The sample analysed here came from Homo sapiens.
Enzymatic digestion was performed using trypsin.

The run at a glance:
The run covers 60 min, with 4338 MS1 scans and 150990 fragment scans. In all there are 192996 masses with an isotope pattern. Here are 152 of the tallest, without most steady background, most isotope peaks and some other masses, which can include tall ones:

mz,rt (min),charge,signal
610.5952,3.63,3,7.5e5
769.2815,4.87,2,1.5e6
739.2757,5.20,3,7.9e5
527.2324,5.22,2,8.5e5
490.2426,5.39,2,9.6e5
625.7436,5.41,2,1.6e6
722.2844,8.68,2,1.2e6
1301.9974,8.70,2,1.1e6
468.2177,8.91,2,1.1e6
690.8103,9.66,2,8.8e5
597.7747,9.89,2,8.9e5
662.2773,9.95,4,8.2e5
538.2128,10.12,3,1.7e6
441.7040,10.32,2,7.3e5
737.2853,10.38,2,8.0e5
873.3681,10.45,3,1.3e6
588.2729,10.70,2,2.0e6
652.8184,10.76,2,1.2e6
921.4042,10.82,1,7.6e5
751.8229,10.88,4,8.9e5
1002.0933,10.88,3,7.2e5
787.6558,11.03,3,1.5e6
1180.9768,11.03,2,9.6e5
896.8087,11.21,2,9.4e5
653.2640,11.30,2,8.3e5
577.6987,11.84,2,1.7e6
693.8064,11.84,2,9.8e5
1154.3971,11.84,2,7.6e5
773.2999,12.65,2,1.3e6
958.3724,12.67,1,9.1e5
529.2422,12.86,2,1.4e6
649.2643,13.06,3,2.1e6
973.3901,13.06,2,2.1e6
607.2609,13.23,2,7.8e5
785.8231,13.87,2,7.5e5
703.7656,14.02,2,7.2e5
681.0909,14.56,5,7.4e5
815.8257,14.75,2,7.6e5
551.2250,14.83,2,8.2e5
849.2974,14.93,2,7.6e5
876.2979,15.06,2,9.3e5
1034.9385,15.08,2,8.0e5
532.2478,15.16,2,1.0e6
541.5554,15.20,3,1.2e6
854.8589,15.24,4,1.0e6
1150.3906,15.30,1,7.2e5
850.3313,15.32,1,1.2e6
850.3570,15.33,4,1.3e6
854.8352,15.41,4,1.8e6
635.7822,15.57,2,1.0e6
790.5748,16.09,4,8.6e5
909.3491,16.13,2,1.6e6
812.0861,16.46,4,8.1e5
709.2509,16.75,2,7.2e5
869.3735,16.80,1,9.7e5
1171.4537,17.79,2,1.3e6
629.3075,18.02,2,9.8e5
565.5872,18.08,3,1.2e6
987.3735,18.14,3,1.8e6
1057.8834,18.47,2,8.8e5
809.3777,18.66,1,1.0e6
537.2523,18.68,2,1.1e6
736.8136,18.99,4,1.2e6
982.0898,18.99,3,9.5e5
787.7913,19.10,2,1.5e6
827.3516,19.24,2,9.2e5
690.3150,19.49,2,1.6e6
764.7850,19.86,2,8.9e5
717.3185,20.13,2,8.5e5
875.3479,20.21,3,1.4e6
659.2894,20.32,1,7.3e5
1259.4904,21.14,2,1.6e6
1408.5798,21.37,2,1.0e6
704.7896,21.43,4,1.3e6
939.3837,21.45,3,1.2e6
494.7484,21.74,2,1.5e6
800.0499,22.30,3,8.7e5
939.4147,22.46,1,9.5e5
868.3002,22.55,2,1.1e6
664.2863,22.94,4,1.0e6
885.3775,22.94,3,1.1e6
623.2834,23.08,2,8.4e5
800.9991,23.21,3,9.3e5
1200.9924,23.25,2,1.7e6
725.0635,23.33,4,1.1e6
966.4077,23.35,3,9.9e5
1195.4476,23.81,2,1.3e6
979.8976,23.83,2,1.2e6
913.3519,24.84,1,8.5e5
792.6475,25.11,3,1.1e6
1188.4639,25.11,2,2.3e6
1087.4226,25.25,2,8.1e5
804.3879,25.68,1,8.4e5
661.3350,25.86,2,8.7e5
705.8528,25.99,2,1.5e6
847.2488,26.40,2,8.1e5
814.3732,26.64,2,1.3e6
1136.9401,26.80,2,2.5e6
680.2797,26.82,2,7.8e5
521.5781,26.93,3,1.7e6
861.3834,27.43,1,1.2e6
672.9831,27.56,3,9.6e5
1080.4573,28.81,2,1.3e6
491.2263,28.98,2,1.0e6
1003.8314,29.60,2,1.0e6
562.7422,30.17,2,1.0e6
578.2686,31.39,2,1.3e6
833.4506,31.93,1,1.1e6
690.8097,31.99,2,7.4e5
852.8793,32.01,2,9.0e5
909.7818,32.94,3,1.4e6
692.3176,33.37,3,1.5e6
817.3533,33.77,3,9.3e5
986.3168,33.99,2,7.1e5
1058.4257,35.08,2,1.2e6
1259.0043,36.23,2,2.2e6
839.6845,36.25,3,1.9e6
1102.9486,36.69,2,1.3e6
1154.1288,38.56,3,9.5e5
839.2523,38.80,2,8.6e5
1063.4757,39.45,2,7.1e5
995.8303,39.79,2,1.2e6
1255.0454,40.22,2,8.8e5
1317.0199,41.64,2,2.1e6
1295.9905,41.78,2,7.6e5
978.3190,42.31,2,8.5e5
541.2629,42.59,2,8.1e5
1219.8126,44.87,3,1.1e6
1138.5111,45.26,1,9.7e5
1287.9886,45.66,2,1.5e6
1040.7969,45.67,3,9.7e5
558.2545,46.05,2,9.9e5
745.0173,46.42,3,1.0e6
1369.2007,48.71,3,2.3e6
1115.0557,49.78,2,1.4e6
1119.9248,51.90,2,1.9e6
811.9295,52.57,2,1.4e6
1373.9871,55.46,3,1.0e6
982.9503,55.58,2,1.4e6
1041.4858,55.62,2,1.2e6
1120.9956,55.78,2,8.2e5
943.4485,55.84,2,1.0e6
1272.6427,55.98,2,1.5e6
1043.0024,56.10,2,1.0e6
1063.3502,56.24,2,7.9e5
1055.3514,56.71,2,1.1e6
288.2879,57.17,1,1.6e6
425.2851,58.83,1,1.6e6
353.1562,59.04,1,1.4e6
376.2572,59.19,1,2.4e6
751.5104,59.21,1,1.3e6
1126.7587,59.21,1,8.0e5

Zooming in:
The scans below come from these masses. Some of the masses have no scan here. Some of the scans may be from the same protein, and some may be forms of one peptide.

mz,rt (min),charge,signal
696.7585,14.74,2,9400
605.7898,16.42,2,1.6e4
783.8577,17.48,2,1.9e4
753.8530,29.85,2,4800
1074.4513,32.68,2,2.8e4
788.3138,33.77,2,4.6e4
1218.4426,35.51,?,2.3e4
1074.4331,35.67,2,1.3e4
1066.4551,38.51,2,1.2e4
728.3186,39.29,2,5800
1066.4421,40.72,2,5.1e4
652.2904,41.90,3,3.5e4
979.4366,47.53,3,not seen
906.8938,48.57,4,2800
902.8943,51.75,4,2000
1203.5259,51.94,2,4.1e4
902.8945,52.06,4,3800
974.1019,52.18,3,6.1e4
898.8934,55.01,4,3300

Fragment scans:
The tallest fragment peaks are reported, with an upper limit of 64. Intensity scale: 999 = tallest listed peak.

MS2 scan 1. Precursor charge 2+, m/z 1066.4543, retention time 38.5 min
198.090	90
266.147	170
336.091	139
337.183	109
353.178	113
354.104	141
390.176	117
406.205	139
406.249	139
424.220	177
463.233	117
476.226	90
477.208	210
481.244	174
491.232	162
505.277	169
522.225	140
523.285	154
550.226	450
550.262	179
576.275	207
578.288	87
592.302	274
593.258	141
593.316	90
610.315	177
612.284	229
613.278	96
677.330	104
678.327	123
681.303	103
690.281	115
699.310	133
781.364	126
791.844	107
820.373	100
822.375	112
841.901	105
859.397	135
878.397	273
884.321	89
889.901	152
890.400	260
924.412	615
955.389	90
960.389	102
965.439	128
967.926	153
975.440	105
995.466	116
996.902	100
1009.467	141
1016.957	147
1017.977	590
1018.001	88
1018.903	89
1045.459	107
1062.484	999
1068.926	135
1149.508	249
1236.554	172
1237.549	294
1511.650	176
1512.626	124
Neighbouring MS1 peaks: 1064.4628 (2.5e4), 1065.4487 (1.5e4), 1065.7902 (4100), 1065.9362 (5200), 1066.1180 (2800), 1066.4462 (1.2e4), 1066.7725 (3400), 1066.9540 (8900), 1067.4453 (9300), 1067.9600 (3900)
Fragment ions: y3 at 390.18 | y4 at 477.21 | y5 at 576.28 | y6 at 677.33 | y9 at 878.40 | y10 at 965.44 | y11 at 1062.48 | y12 at 1149.51 | y13 at 1236.55 | y16 at 1511.65 | y17^2+ at 791.84 | y19^2+ at 889.90 | b3 at 354.10 | b5 at 550.23 | y20-H3PO4^2+ at 924.41 | y21-H3PO4^2+ at 967.93 | b3-H2O at 336.09 | b4-H3PO4 at 353.18 | b6-H3PO4 at 523.29 | b7-H3PO4 at 610.32 | b7-H2O at 690.28 | y19^2+ iso1 at 890.40
Plausible peptides:
- VSS(ph)PVASGMSSPSGGSTVSFSH (0.95)
From: Tensin-1 (TNS1, Q9HBL0)

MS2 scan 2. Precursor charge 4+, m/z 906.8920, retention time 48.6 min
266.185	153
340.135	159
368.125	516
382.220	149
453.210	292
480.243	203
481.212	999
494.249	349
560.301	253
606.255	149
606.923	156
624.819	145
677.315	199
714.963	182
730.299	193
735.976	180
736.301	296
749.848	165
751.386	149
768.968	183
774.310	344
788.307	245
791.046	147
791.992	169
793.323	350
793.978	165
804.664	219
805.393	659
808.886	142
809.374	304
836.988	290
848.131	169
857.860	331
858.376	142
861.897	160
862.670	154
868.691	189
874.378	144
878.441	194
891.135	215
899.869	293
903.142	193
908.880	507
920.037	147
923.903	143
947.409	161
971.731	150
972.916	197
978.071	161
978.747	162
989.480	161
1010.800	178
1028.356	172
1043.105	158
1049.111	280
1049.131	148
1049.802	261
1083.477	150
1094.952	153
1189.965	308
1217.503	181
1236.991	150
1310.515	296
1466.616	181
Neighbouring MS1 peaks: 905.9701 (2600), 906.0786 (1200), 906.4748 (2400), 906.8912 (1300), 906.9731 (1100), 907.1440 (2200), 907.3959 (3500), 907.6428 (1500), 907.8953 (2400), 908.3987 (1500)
Fragment ions: y12^2+ at 730.30 | y15^2+ at 857.86 | y17^2+ at 972.92 | y19^3+ at 735.98 | y20^3+ at 774.31 | y21^3+ at 793.32 | y23^2+ at 1310.52 | b3 at 368.13 | b4 at 481.21 | b7 at 805.39 | y15-H3PO4^2+ at 808.89 | y16-NH3^2+ at 899.87 | y17-H3PO4^2+ at 923.90 | y19-NH3^2+ at 1094.95 | a3 at 340.14 | int LSHD at 453.21
Plausible peptides:
- M(ox)GYLPVQTVLEGDNM(ox)ETPASSPQLSHDDTHS(ph)R (0.35)
- M(ox)GYLPVQTVLEGDNM(ox)ETPASSPQLSHDDT(ph)HSR (0.25)
- M(ox)GYLPVQTVLEGDNM(ox)ETPASS(ph)PQLSHDDTHSR (0.10)
- M(ox)GYLPVQTVLEGDNM(ox)ETPASSPQLS(ph)HDDTHSR (0.10)
From: Isoform 9 of Dystrophin (DMD, P11532-15)

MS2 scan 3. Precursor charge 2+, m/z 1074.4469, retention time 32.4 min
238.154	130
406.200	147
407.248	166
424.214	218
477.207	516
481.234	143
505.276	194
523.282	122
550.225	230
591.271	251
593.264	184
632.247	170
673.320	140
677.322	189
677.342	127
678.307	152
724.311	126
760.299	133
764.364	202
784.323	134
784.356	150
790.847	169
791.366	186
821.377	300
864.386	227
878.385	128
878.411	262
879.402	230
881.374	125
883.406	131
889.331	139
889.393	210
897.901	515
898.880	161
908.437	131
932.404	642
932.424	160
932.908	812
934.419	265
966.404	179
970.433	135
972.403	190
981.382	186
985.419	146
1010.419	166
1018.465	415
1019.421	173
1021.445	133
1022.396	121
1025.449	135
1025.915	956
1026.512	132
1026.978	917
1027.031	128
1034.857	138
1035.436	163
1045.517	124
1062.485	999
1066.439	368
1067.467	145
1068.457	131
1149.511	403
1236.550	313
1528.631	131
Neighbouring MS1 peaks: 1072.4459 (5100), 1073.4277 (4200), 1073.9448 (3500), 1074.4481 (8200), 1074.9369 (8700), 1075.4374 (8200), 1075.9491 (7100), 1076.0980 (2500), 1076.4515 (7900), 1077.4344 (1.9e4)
Compared with scan 1, this peptide measures about 15.99 Da heavier. Shared peaks include scan 1's b5, y4, y6, y9, y11, y12 and y13. Shifted by that mass, divided by the ion's charge: that scan's y19^2+ to 897.90.
Fragment ions: y4 at 477.21 | y6 at 677.32 | y7 at 764.36 | y8 at 821.38 | y9 at 878.41 | y11 at 1062.49 | y12 at 1149.51 | y13 at 1236.55 | y19^2+ at 897.90 | y20^2+ at 981.38 | b5 at 550.23 | y17-H2O^2+ at 790.85 | y20-H3PO4^2+ at 932.40 | y20-H2O^2+ at 972.40 | b6-H3PO4 at 523.28 | precursor-H3PO4^2+ at 1025.45 | y20-H3PO4^2+ iso1 at 932.91
Plausible peptides:
- VSS(ph)PVASGM(ox)SSPSGGSTVSFSH (0.85)
- VS(ph)SPVASGM(ox)SSPSGGSTVSFSH (0.15)
From: Tensin-1 (TNS1, Q9HBL0)

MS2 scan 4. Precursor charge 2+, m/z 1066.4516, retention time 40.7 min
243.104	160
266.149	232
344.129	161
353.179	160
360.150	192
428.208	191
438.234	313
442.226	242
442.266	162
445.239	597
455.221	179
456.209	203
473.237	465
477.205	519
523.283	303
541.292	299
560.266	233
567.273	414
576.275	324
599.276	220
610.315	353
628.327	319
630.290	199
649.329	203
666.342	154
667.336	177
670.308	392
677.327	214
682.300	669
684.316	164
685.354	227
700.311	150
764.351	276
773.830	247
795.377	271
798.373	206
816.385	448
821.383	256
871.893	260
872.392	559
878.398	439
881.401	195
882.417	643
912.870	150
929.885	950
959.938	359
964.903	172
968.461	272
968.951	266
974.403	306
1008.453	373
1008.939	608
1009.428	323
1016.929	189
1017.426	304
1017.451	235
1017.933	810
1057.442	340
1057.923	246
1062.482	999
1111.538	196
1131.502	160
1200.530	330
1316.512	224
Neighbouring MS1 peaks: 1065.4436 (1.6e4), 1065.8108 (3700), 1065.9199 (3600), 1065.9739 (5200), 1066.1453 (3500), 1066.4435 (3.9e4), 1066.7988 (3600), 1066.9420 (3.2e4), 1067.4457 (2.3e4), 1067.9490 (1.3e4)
The same precursor as scan 1, but 2 min later. A modification may sit on another residue here, which would move the fragments between the two sites. The peaks in common include that scan's y4, y5, y6, y9 and y11.
Fragment ions: y2 at 243.10 | y4 at 477.21 | y5 at 576.28 | y6 at 677.33 | y7 at 764.35 | y8 at 821.38 | y9 at 878.40 | y11 at 1062.48 | y13 at 1316.51 | y19^2+ at 929.89 | y21^2+ at 1016.93 | b6 at 541.29 | b7 at 628.33 | b8 at 685.35 | b9 at 816.39 | y12-H3PO4 at 1131.50 | b4-H2O at 353.18 | b6-H2O at 523.28 | b7-H2O at 610.32 | b8-H2O at 667.34 | b9-H2O at 798.37 | precursor-H3PO4^2+ at 1017.45 | precursor-H2O^2+ at 1057.44 | precursor-NH3^2+ at 1057.92 | y21^2+ iso1 at 1017.43
Plausible peptides:
- VSSPVASGMSS(ph)PSGGSTVSFSH (0.95)
- VSSPVASGMS(ph)SPSGGSTVSFSH (0.05)
From: Tensin-1 (TNS1, Q9HBL0)

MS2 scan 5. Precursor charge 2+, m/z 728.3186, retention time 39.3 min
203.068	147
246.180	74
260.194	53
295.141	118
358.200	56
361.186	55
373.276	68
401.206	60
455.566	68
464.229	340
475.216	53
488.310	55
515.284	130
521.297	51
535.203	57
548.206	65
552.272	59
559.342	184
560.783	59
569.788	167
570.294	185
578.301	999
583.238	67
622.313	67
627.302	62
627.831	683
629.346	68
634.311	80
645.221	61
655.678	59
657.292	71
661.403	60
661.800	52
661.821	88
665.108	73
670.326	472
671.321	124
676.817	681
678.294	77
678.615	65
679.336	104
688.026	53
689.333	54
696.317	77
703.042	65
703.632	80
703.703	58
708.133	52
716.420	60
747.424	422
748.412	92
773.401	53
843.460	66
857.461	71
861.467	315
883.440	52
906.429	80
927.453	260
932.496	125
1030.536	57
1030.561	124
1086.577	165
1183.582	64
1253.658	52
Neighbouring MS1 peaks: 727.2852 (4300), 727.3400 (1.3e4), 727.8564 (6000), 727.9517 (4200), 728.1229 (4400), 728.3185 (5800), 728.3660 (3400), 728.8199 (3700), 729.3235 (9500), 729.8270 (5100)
Fragment ions: y2 at 260.19 | y3 at 373.28 | y4 at 488.31 | y5 at 559.34 | y7 at 747.42 | y8 at 861.47 | y9 at 932.50 | y10^2+ at 515.28 | y11 at 1086.58 | y12^2+ at 627.30 | b2 at 203.07 | y8-H2O at 843.46 | y12-H3PO4^2+ at 578.30 | y13-H2O^2+ at 661.80 | precursor-H3PO4^2+ at 679.34 | int TADL at 401.21
Plausible peptides:
- DSS(ph)GPANSTADLLK (0.95)
From: Tensin-1 (TNS1, Q9HBL0)

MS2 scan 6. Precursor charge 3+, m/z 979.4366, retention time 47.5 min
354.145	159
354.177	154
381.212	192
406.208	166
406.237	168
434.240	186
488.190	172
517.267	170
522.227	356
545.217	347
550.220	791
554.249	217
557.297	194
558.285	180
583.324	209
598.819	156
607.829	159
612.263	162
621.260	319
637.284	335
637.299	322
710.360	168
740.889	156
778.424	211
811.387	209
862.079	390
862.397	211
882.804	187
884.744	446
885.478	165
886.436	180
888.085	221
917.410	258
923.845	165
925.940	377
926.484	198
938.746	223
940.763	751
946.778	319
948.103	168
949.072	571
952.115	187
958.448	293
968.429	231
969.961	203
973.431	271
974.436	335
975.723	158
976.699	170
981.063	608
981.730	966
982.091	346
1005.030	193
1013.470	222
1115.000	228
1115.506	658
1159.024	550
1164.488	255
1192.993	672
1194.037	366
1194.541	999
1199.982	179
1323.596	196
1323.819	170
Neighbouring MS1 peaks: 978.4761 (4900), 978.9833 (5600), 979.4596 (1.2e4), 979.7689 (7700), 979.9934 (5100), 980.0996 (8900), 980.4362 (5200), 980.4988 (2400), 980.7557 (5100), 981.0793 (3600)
Fragment ions: y3 at 381.21 | y18^2+ at 925.94 | y22^2+ at 1115.00 | y24^2+ at 1194.04 | b5 at 550.22 | b6 at 621.26 | a5 at 522.23 | precursor-H3PO4^3+ at 946.78 | precursor-H2O^3+ at 973.43 | y24^2+ iso1 at 1194.54
Plausible peptides:
- VSS(ph)PVASGM(ox)SSPSGGSTVSFSHTLPDFSK (0.45)
- VS(ph)SPVASGM(ox)SSPSGGSTVSFSHTLPDFSK (0.10)
From: Tensin-1 (TNS1, Q9HBL0), if the peptide is right

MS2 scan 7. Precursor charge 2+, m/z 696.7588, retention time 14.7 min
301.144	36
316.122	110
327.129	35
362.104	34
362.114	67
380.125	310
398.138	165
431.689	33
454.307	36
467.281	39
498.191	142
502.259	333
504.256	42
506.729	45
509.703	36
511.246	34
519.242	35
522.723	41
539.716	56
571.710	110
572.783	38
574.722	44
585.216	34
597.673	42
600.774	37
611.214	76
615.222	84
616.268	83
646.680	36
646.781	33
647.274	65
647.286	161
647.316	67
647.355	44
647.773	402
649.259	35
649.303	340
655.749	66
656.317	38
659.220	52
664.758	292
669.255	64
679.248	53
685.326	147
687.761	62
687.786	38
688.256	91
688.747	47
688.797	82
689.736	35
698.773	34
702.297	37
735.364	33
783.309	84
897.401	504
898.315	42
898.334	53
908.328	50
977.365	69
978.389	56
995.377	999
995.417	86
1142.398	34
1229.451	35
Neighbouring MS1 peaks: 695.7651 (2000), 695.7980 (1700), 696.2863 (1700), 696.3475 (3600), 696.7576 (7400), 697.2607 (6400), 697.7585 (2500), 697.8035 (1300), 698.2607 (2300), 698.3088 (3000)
Fragment ions: y4 at 502.26 | y5 at 669.26 | y6 at 783.31 | y7 at 898.33 | y8 at 995.38 | y8^2+ at 498.19 | y9 at 1142.40 | y9^2+ at 571.71 | y10 at 1229.45 | y10^2+ at 615.22 | b3 at 398.14 | y6-H3PO4 at 685.33 | y8-H3PO4 at 897.40 | y8-H2O at 977.37 | y9-H3PO4^2+ at 522.72 | b3-H2O at 380.13 | precursor-H3PO4^2+ at 647.77 | precursor-CH4SO^2+ at 664.76 | precursor-H2O^2+ at 687.76 | precursor-NH3^2+ at 688.26 | int PDN at 327.13
Plausible peptides:
- YSM(ox)PDNS(ph)PETR (0.99)
From: Tensin-1 (TNS1, Q9HBL0)

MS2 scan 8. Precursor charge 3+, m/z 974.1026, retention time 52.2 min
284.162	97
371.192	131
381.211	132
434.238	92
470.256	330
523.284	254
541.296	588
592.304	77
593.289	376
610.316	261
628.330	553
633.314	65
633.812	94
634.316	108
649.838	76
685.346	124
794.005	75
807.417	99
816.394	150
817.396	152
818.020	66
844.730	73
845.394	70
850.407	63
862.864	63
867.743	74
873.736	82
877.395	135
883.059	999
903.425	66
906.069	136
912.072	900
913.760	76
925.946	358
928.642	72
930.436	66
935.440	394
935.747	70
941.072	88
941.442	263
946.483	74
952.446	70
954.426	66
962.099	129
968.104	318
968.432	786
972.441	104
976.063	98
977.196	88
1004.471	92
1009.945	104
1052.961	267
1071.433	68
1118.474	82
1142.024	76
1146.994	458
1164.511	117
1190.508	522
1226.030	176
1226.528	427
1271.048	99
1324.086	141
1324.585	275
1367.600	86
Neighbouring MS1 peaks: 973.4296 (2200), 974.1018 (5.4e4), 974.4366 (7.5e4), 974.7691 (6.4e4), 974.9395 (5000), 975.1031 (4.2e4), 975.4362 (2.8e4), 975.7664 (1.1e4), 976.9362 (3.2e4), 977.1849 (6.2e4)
Against scan 4, the neutral mass is about 788.40 Da heavier. Recurring here: that scan's b6, b7, b8 and b9. Shifted by that mass, divided by the ion's charge: that scan's y19^2+ to 1324.09 (y26^2+ here).
Fragment ions: y3 at 381.21 | y5 at 593.29 | y7 at 807.42 | y11^2+ at 633.31 | y18^2+ at 925.95 | y20^2+ at 1052.96 | y21^2+ at 1118.47 | y22^2+ at 1146.99 | y23^2+ at 1190.51 | y24^2+ at 1226.03 | y26^2+ at 1324.09 | y26^3+ at 883.06 | y27^2+ at 1367.60 | y27^3+ at 912.07 | b4 at 371.19 | b5 at 470.26 | b6 at 541.30 | b7 at 628.33 | b8 at 685.35 | b9 at 816.39 | b10 at 903.43 | b24^2+ at 1164.51 | b6-H2O at 523.28 | b7-H2O at 610.32 | b11-H3PO4 at 972.44 | precursor-H3PO4^3+ at 941.44 | precursor-H2O^3+ at 968.10 | precursor-NH3^3+ at 968.43 | int SPV at 284.16 | y11^2+ iso1 at 633.81 | y11^2+ iso2 at 634.32 | b9 iso1 at 817.40 | y24^2+ iso1 at 1226.53 | y26^2+ iso1 at 1324.59
Plausible peptides:
- VSSPVASGMSS(ph)PSGGSTVSFSHTLPDFSK (0.85)
- VSSPVASGMS(ph)SPSGGSTVSFSHTLPDFSK (0.10)
From: Tensin-1 (TNS1, Q9HBL0)

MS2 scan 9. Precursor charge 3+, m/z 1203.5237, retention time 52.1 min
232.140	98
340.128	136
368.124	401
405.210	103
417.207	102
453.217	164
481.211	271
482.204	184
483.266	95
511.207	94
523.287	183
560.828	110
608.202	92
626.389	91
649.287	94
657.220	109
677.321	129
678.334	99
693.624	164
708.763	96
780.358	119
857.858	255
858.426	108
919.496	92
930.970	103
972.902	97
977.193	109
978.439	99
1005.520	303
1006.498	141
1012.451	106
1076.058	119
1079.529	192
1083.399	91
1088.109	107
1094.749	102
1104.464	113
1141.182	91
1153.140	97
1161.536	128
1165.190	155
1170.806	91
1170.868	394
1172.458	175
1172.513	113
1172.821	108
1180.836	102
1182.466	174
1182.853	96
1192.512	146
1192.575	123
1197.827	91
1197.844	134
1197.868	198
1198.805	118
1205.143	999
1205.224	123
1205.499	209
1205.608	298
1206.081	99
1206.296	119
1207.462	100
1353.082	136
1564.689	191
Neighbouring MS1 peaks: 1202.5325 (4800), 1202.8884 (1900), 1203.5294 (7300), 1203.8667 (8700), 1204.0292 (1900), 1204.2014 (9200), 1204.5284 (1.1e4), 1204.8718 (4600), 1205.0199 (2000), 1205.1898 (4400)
Fragment ions: y15^2+ at 857.86 | y17^2+ at 972.90 | y28^2+ at 1564.69 | b3 at 368.12 | b4 at 481.21 | b6 at 677.32 | b9 at 1005.52 | y21-H2O^2+ at 1172.46 | a3 at 340.13 | a4 at 453.22 | precursor-H3PO4^3+ at 1170.87 | precursor-NH3^3+ at 1197.84
Plausible peptides:
- M(ox)GYLPVQTVLEGDNMETPASSPQLSHDDTHS(ph)R (0.25)
- M(ox)GYLPVQTVLEGDNMETPASSPQLSHDDT(ph)HSR (0.10)
- M(ox)GYLPVQTVLEGDNMETPASSPQLS(ph)HDDTHSR (0.10)
- M(ox)GYLPVQTVLEGDNMETPASS(ph)PQLSHDDTHSR (0.05)
From: Isoform 9 of Dystrophin (DMD, P11532-15), if the peptide is right

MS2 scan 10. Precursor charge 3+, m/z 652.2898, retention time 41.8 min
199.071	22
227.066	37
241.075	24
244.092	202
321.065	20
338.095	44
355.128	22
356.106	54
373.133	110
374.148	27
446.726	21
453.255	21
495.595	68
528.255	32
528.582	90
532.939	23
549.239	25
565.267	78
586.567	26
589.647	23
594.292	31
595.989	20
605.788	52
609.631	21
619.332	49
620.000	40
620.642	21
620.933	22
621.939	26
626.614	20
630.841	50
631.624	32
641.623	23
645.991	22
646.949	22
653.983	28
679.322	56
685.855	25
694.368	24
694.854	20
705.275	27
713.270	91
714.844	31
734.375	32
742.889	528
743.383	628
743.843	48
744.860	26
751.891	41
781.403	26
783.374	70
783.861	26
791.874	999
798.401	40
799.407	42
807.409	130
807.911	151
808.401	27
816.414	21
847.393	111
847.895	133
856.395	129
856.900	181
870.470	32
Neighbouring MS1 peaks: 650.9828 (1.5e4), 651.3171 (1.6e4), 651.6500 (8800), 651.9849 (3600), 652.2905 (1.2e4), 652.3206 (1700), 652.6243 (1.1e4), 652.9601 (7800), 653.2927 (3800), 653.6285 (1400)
Fragment ions: y5 at 713.27 | y8^2+ at 549.24 | y9^2+ at 605.79 | y10^2+ at 679.32 | y11^2+ at 714.84 | y13^2+ at 791.87 | y13^3+ at 528.26 | y14^2+ at 856.40 | b2 at 244.09 | b3 at 373.13 | y12-H3PO4^2+ at 694.37 | y13-H3PO4^2+ at 742.89 | y13-NH3^2+ at 783.37 | y14-H3PO4^2+ at 807.41 | y14-H2O^2+ at 847.39 | y14-NH3^2+ at 847.90 | b2-NH3 at 227.07 | b3-H2O at 355.13 | b3-NH3 at 356.11 | y14-H3PO4^2+ iso1 at 807.91 | y14^2+ iso1 at 856.90
Plausible peptides:
- DQEPGAFIIRDSHS(ph)FR (0.60)
- DQEPGAFIIRDS(ph)HSFR (0.35)
From: Tensin-1 (TNS1, Q9HBL0)

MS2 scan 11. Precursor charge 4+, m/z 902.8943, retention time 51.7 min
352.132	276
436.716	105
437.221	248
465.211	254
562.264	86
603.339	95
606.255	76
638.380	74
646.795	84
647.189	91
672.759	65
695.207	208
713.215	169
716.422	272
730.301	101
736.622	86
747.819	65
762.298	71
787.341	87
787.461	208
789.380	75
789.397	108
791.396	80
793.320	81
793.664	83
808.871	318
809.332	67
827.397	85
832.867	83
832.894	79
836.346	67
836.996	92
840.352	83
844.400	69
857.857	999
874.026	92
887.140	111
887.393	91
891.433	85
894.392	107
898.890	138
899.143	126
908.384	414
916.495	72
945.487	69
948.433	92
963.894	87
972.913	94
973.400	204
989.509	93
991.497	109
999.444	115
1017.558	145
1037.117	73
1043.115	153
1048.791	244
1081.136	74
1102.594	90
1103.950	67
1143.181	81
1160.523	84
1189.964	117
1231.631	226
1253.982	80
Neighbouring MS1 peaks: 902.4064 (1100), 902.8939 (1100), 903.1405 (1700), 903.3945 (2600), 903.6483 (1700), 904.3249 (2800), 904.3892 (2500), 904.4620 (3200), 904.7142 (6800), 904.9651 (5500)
Fragment ions: y6 at 730.30 | y11^2+ at 646.80 | y14^2+ at 809.33 | y15^2+ at 857.86 | y16^2+ at 908.38 | y17^2+ at 972.91 | y21^3+ at 793.32 | y22^2+ at 1253.98 | y22^3+ at 836.35 | y23^3+ at 874.03 | y28^3+ at 1048.79 | b3 at 352.13 | b4 at 465.21 | b5 at 562.26 | b7 at 789.40 | b9 at 989.51 | b10 at 1102.59 | b11 at 1231.63 | y15-H3PO4^2+ at 808.87 | y17-H2O^2+ at 963.89 | a4 at 437.22
Plausible peptides:
- MGYLPVQTVLEGDNM(ox)ETPASS(ph)PQLSHDDTHSR (0.45)
- MGYLPVQTVLEGDNM(ox)ETPASSPQLSHDDTHS(ph)R (0.15)
- MGYLPVQTVLEGDNM(ox)ETPAS(ph)SPQLSHDDTHSR (0.10)
- MGYLPVQTVLEGDNM(ox)ETPASSPQLSHDDT(ph)HSR (0.10)
From: Isoform 9 of Dystrophin (DMD, P11532-15)

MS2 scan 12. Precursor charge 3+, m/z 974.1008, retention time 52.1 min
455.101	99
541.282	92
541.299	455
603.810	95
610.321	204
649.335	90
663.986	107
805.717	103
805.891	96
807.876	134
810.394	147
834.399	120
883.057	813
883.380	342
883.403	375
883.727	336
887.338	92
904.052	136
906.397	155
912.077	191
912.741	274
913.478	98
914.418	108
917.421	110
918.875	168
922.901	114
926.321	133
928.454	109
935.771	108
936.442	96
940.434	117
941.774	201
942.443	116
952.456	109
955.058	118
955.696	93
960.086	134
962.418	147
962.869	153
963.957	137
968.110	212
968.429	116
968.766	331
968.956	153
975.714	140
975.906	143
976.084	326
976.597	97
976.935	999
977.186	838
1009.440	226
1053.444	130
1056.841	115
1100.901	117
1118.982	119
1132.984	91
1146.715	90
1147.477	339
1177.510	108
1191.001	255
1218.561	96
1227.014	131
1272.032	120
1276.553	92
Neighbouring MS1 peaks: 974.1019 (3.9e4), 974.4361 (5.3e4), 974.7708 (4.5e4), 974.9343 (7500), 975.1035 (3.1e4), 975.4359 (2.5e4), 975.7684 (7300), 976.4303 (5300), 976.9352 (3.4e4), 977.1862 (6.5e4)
Fragment ions: y17^2+ at 917.42 | y19^2+ at 1009.44 | y26^3+ at 883.06 | y27^3+ at 912.08 | b6 at 541.30 | y14-H2O^2+ at 807.88 | b7-H2O at 610.32 | precursor-H2O^3+ at 968.11 | precursor-NH3^3+ at 968.43 | precursor-NH3^3+ iso1 at 968.77
Plausible peptides:
- VSSPVASGMSSPSGGSTVSFS(ph)HTLPDFSK (0.20)
- VSSPVASGMSSPSGGSTVSFSHT(ph)LPDFSK (0.10)
- VSSPVASGMSSPSGGSTVS(ph)FSHTLPDFSK (0.10)
- VSSPVASGMSS(ph)PSGGSTVSFSHTLPDFSK (0.05)
From: Tensin-1 (TNS1, Q9HBL0), if the peptide is right

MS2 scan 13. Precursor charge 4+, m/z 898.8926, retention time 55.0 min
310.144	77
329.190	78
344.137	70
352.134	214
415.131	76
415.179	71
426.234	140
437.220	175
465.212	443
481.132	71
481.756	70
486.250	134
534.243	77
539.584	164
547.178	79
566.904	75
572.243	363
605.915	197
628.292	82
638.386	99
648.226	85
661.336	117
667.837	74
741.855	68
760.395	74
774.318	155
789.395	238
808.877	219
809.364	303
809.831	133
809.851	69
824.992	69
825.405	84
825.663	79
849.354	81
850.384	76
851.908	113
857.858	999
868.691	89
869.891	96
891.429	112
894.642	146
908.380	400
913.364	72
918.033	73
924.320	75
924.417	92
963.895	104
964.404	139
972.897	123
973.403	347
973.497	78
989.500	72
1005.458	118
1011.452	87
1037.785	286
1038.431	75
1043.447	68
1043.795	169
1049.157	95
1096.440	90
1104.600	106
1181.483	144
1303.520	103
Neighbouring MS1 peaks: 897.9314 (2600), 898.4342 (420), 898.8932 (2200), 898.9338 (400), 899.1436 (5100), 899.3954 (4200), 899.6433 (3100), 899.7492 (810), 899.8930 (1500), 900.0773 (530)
Fragment ions: y9^2+ at 534.24 | y15^2+ at 857.86 | y15^3+ at 572.24 | y16^2+ at 908.38 | y17^2+ at 972.90 | y18^2+ at 1038.43 | y21^2+ at 1181.48 | y23^3+ at 868.69 | y28^3+ at 1043.45 | b3 at 352.13 | b4 at 465.21 | b6 at 661.34 | b7 at 789.40 | b9 at 989.50 | y7-H2O at 849.35 | y15-H3PO4^2+ at 808.88 | y17-H2O^2+ at 963.90 | y17-NH3^2+ at 964.40 | a4 at 437.22 | precursor-NH3^4+ at 894.64 | int LEGD at 415.18 | int PVQT at 426.23 | int PVQTVL at 638.39
Plausible peptides:
- MGYLPVQTVLEGDNMETPASS(ph)PQLSHDDTHSR (0.30)
- MGYLPVQTVLEGDNMETPASSPQLSHDDTHS(ph)R (0.25)
- MGYLPVQTVLEGDNMETPASSPQLSHDDT(ph)HSR (0.20)
- MGYLPVQTVLEGDNMETPAS(ph)SPQLSHDDTHSR (0.10)
From: Isoform 9 of Dystrophin (DMD, P11532-15)

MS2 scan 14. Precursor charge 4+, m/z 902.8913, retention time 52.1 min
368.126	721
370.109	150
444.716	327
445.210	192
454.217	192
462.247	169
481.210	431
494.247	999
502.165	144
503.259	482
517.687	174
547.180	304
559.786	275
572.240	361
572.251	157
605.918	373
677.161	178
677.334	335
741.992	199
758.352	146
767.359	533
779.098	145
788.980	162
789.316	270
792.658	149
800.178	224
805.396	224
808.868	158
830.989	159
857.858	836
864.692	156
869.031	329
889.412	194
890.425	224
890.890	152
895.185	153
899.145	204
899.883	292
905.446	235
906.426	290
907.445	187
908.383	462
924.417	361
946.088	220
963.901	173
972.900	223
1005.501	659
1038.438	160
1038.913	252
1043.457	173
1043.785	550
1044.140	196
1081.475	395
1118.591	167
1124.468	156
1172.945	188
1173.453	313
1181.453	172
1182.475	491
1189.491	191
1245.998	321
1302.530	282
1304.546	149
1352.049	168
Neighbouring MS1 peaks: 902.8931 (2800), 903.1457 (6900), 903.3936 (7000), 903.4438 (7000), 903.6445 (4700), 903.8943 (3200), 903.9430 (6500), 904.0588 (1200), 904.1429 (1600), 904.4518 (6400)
Fragment ions: y8^2+ at 517.69 | y15^2+ at 857.86 | y15^3+ at 572.24 | y16^2+ at 908.38 | y16^3+ at 605.92 | y17^2+ at 972.90 | y18^2+ at 1038.44 | y21^2+ at 1181.45 | y22^2+ at 1246.00 | y22^3+ at 830.99 | y23^2+ at 1302.53 | y24^2+ at 1352.05 | y28^3+ at 1043.46 | b3 at 368.13 | b4 at 481.21 | b6 at 677.33 | b7 at 805.40 | b8 at 906.43 | b9 at 1005.50 | b10 at 1118.59 | y15-H3PO4^2+ at 808.87 | y16-NH3^2+ at 899.88 | y17-H2O^2+ at 963.90 | y21-NH3^2+ at 1172.95 | b8-NH3 at 889.41 | y28^3+ iso1 at 1043.79 | y21-NH3^2+ iso1 at 1173.45
Plausible peptides:
- M(ox)GYLPVQTVLEGDNMETPASSPQLSHDDTHS(ph)R (0.25)
- M(ox)GYLPVQTVLEGDNMETPASSPQLS(ph)HDDTHSR (0.25)
- M(ox)GYLPVQTVLEGDNMETPASSPQLSHDDT(ph)HSR (0.20)
- M(ox)GYLPVQTVLEGDNMETPASS(ph)PQLSHDDTHSR (0.10)
From: Isoform 9 of Dystrophin (DMD, P11532-15)

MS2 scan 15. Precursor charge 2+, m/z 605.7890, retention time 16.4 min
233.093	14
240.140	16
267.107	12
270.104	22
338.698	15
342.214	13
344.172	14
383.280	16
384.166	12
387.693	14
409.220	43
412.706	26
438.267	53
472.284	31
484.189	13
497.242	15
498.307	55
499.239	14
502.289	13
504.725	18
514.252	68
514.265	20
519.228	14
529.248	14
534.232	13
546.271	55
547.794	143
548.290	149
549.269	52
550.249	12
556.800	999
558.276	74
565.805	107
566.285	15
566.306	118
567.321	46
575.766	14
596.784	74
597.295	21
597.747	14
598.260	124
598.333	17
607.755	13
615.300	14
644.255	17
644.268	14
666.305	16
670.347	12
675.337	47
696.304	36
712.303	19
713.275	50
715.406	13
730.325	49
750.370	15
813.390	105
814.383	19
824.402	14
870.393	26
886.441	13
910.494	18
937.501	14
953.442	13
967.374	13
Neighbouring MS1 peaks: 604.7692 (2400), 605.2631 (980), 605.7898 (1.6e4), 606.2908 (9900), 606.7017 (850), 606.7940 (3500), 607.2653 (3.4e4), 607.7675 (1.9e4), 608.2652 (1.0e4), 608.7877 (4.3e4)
Fragment ions: y3 at 409.22 | y4 at 546.27 | y5 at 713.28 | b3 at 383.28 | b4 at 498.31 | y4-NH3 at 529.25 | y5-H3PO4 at 615.30 | y6-H3PO4 at 730.33 | y7-H3PO4 at 886.44 | y7-NH3 at 967.37 | y7-NH3^2+ at 484.19 | b5-H3PO4 at 567.32 | precursor-H3PO4^2+ at 556.80 | precursor-H2O^2+ at 596.78
Plausible peptides:
- IIRDS(ph)HSFR (0.99)
From: Tensin-1 (TNS1, Q9HBL0)

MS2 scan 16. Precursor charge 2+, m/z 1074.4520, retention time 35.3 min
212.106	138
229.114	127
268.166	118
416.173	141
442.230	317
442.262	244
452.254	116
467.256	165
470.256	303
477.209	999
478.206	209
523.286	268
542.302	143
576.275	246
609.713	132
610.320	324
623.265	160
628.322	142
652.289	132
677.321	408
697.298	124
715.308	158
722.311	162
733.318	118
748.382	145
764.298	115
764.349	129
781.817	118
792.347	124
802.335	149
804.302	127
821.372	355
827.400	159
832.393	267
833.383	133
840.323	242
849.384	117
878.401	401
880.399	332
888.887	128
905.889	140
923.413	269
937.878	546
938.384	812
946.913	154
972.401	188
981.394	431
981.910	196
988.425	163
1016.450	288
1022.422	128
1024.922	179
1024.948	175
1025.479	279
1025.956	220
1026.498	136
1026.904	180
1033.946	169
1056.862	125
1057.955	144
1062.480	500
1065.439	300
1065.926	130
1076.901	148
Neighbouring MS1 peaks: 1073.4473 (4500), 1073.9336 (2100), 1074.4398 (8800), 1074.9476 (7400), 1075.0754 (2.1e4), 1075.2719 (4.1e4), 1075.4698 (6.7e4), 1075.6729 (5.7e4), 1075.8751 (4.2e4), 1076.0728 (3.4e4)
Same precursor as scan 3, but 3 min later. A modification may sit on another residue here, which would move the fragments between the two sites. The peaks in common include scan 3's y4, y6, y7, y8, y9, y11 and y20^2+.
Fragment ions: y4 at 477.21 | y5 at 576.28 | y6 at 677.32 | y7 at 764.35 | y8 at 821.37 | y9 at 878.40 | y11 at 1062.48 | y16^2+ at 804.30 | y19^2+ at 937.88 | y20^2+ at 981.39 | y21^2+ at 1024.92 | b5 at 470.26 | b7 at 628.32 | b9 at 832.39 | y19-H3PO4^2+ at 888.89 | y20-H2O^2+ at 972.40 | b5-H2O at 452.25 | b6-H2O at 523.29 | b7-H2O at 610.32 | b11-H3PO4 at 988.43 | a5 at 442.26 | precursor-H3PO4^2+ at 1025.48 | precursor-H2O^2+ at 1065.44 | precursor-NH3^2+ at 1065.93 | int PVA at 268.17 | y19^2+ iso1 at 938.38
Plausible peptides:
- VSSPVASGM(ox)SS(ph)PSGGSTVSFSH (0.75)
- VSSPVASGM(ox)S(ph)SPSGGSTVSFSH (0.20)
From: Tensin-1 (TNS1, Q9HBL0)

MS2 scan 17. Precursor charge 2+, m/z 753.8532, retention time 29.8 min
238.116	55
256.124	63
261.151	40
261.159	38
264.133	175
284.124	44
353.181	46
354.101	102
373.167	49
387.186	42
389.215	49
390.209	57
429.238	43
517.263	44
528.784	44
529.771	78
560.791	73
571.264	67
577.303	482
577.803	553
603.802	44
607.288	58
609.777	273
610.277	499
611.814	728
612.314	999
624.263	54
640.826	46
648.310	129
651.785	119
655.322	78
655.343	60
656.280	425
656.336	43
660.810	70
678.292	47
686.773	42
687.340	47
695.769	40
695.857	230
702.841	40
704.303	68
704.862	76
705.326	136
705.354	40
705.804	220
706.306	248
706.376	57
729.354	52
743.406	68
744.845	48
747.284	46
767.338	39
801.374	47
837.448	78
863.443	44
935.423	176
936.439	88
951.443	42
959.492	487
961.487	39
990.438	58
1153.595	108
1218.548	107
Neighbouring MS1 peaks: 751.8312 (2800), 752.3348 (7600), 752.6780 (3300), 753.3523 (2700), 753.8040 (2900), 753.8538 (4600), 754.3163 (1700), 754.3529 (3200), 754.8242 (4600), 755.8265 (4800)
Fragment ions: y2 at 261.16 | y3 at 389.22 | y4 at 517.26 | y5 at 648.31 | y8 at 959.49 | y9^2+ at 528.78 | y10 at 1153.60 | y10^2+ at 577.30 | y11^2+ at 660.81 | b3 at 354.10 | b9 at 990.44 | y11-H3PO4^2+ at 611.81 | y12-H3PO4^2+ at 655.32 | b4-H3PO4 at 353.18 | precursor-H3PO4^2+ at 704.86 | precursor-H2O^2+ at 744.85 | y10^2+ iso1 at 577.80 | y11-H3PO4^2+ iso1 at 612.31
Plausible peptides:
- VSS(ph)PPPTIMQQNK (0.98)
From: Tensin-1 (TNS1, Q9HBL0)

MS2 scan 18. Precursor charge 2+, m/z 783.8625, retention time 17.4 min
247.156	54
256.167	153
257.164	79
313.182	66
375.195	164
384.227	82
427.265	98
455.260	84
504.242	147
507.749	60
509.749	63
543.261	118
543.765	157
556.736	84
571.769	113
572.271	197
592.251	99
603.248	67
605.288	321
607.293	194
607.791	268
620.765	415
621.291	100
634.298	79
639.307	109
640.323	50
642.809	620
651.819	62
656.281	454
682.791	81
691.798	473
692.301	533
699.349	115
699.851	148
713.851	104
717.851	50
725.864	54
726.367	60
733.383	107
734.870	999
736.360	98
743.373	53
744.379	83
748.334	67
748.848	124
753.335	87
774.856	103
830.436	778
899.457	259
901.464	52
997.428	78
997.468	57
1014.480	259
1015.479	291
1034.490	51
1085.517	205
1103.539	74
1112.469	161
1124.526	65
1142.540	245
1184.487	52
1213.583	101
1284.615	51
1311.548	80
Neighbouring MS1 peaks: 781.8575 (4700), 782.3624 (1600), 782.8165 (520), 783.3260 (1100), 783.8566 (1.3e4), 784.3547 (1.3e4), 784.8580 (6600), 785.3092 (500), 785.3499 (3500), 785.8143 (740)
Fragment ions: y3 at 375.20 | y4 at 504.24 | y5 at 605.29 | y6 at 733.38 | y7 at 830.44 | y8 at 997.43 | y9 at 1112.47 | y9^2+ at 556.74 | y10^2+ at 592.25 | y11^2+ at 620.77 | y12 at 1311.55 | y12^2+ at 656.28 | y13^2+ at 691.80 | y14^2+ at 748.33 | b3 at 256.17 | b5 at 384.23 | b6 at 455.26 | y8-H3PO4 at 899.46 | y9-H3PO4 at 1014.48 | y9-H3PO4^2+ at 507.75 | y10-H3PO4 at 1085.52 | y10-H3PO4^2+ at 543.26 | y11-H3PO4 at 1142.54 | y11-H3PO4^2+ at 571.77 | y12-H3PO4 at 1213.58 | y12-H3PO4^2+ at 607.29 | y13-H3PO4 at 1284.62 | y13-H3PO4^2+ at 642.81 | y13-H2O^2+ at 682.79 | y14-H3PO4^2+ at 699.35 | b8-H3PO4 at 639.31 | b9-H3PO4 at 736.36 | a6 at 427.27 | precursor-H3PO4^2+ at 734.87 | precursor-H2O^2+ at 774.86 | y10-H3PO4^2+ iso1 at 543.77 | y12-H3PO4^2+ iso1 at 607.79 | y13^2+ iso1 at 692.30 | y14-H3PO4^2+ iso1 at 699.85 | y9-H3PO4 iso1 at 1015.48
Plausible peptides:
- ALAAGADS(ph)PKTEEAR (0.99)
From: TBC1 domain family member 10B (TBC1D10B, Q4KMP7)

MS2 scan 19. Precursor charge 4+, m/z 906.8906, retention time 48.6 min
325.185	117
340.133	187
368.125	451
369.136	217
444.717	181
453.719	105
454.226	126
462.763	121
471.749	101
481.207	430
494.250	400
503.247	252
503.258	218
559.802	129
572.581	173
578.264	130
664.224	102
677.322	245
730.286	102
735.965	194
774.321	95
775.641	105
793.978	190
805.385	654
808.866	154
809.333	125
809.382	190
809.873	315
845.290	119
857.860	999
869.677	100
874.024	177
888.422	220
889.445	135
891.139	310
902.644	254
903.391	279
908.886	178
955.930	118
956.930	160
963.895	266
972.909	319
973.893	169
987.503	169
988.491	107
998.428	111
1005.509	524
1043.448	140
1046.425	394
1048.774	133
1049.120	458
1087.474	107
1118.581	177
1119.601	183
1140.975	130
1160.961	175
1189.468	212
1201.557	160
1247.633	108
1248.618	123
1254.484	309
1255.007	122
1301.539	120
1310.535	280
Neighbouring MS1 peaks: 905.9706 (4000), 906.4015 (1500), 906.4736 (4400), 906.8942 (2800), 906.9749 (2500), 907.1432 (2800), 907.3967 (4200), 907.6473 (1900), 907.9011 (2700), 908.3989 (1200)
Fragment ions: y14^2+ at 809.33 | y15^2+ at 857.86 | y17^2+ at 972.91 | y18^2+ at 1046.43 | y19^3+ at 735.97 | y20^2+ at 1160.96 | y20^3+ at 774.32 | y21^2+ at 1189.47 | y23^2+ at 1310.54 | y23^3+ at 874.02 | y28^3+ at 1048.77 | b3 at 368.13 | b4 at 481.21 | b5 at 578.26 | b6 at 677.32 | b7 at 805.39 | b9 at 1005.51 | b10 at 1118.58 | b11 at 1247.63 | y15-H3PO4^2+ at 808.87 | y17-H2O^2+ at 963.90 | y23-H2O^2+ at 1301.54 | b8-H2O at 888.42 | b9-H2O at 987.50 | b9-NH3 at 988.49 | a3 at 340.13 | precursor-NH3^4+ at 902.64 | int PVQ at 325.19
Plausible peptides:
- M(ox)GYLPVQTVLEGDNM(ox)ETPASSPQLSHDDTHS(ph)R (0.30)
- M(ox)GYLPVQTVLEGDNM(ox)ETPASSPQLSHDDT(ph)HSR (0.25)
- M(ox)GYLPVQTVLEGDNM(ox)ETPASSPQLS(ph)HDDTHSR (0.15)
- M(ox)GYLPVQTVLEGDNM(ox)ETPASS(ph)PQLSHDDTHSR (0.10)
From: Isoform 9 of Dystrophin (DMD, P11532-15)

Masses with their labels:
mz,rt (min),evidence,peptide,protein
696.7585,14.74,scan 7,YSM(ox)PDNS(ph)PETR,TNS1
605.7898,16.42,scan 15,IIRDS(ph)HSFR,TNS1
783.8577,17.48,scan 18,ALAAGADS(ph)PKTEEAR,TBC1D10B
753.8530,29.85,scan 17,VSS(ph)PPPTIMQQNK,TNS1
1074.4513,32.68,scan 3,VSS(ph)PVASGM(ox)SSPSGGSTVSFSH (site uncertain),TNS1
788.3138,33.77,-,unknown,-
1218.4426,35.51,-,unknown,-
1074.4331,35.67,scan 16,VSSPVASGM(ox)SS(ph)PSGGSTVSFSH (site uncertain),TNS1
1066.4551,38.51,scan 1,VSS(ph)PVASGMSSPSGGSTVSFSH,TNS1
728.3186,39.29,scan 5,DSS(ph)GPANSTADLLK,TNS1
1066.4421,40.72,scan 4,VSSPVASGMSS(ph)PSGGSTVSFSH (site uncertain),TNS1
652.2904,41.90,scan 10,DQEPGAFIIRDSHS(ph)FR (site uncertain),TNS1
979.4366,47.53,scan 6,VSS(ph)PVASGM(ox)SSPSGGSTVSFSHTLPDFSK (only a guess),"TNS1, if the peptide is right"
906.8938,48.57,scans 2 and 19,M(ox)GYLPVQTVLEGDNM(ox)ETPASSPQLSHDDTHS(ph)R (site uncertain),DMD
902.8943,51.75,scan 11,MGYLPVQTVLEGDNM(ox)ETPASS(ph)PQLSHDDTHSR (site uncertain),DMD
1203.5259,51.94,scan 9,M(ox)GYLPVQTVLEGDNMETPASSPQLSHDDTHS(ph)R (only a guess),"DMD, if the peptide is right"
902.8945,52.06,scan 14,M(ox)GYLPVQTVLEGDNMETPASSPQLSHDDTHS(ph)R (site uncertain),DMD
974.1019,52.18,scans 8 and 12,VSSPVASGMSS(ph)PSGGSTVSFSHTLPDFSK (site uncertain),TNS1
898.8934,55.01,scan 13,MGYLPVQTVLEGDNMETPASS(ph)PQLSHDDTHSR (site uncertain),DMD

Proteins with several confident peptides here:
- Scans 1, 3, 4, 5, 7, 8, 10, 15, 16 and 17: 7 peptides of Tensin-1 (TNS1, Q9HBL0). These scans cover residues 1515-1554, 1583-1598, 1607-1619 and 1685-1698 of its 1839 residues. Scans 6 and 12 may belong here too.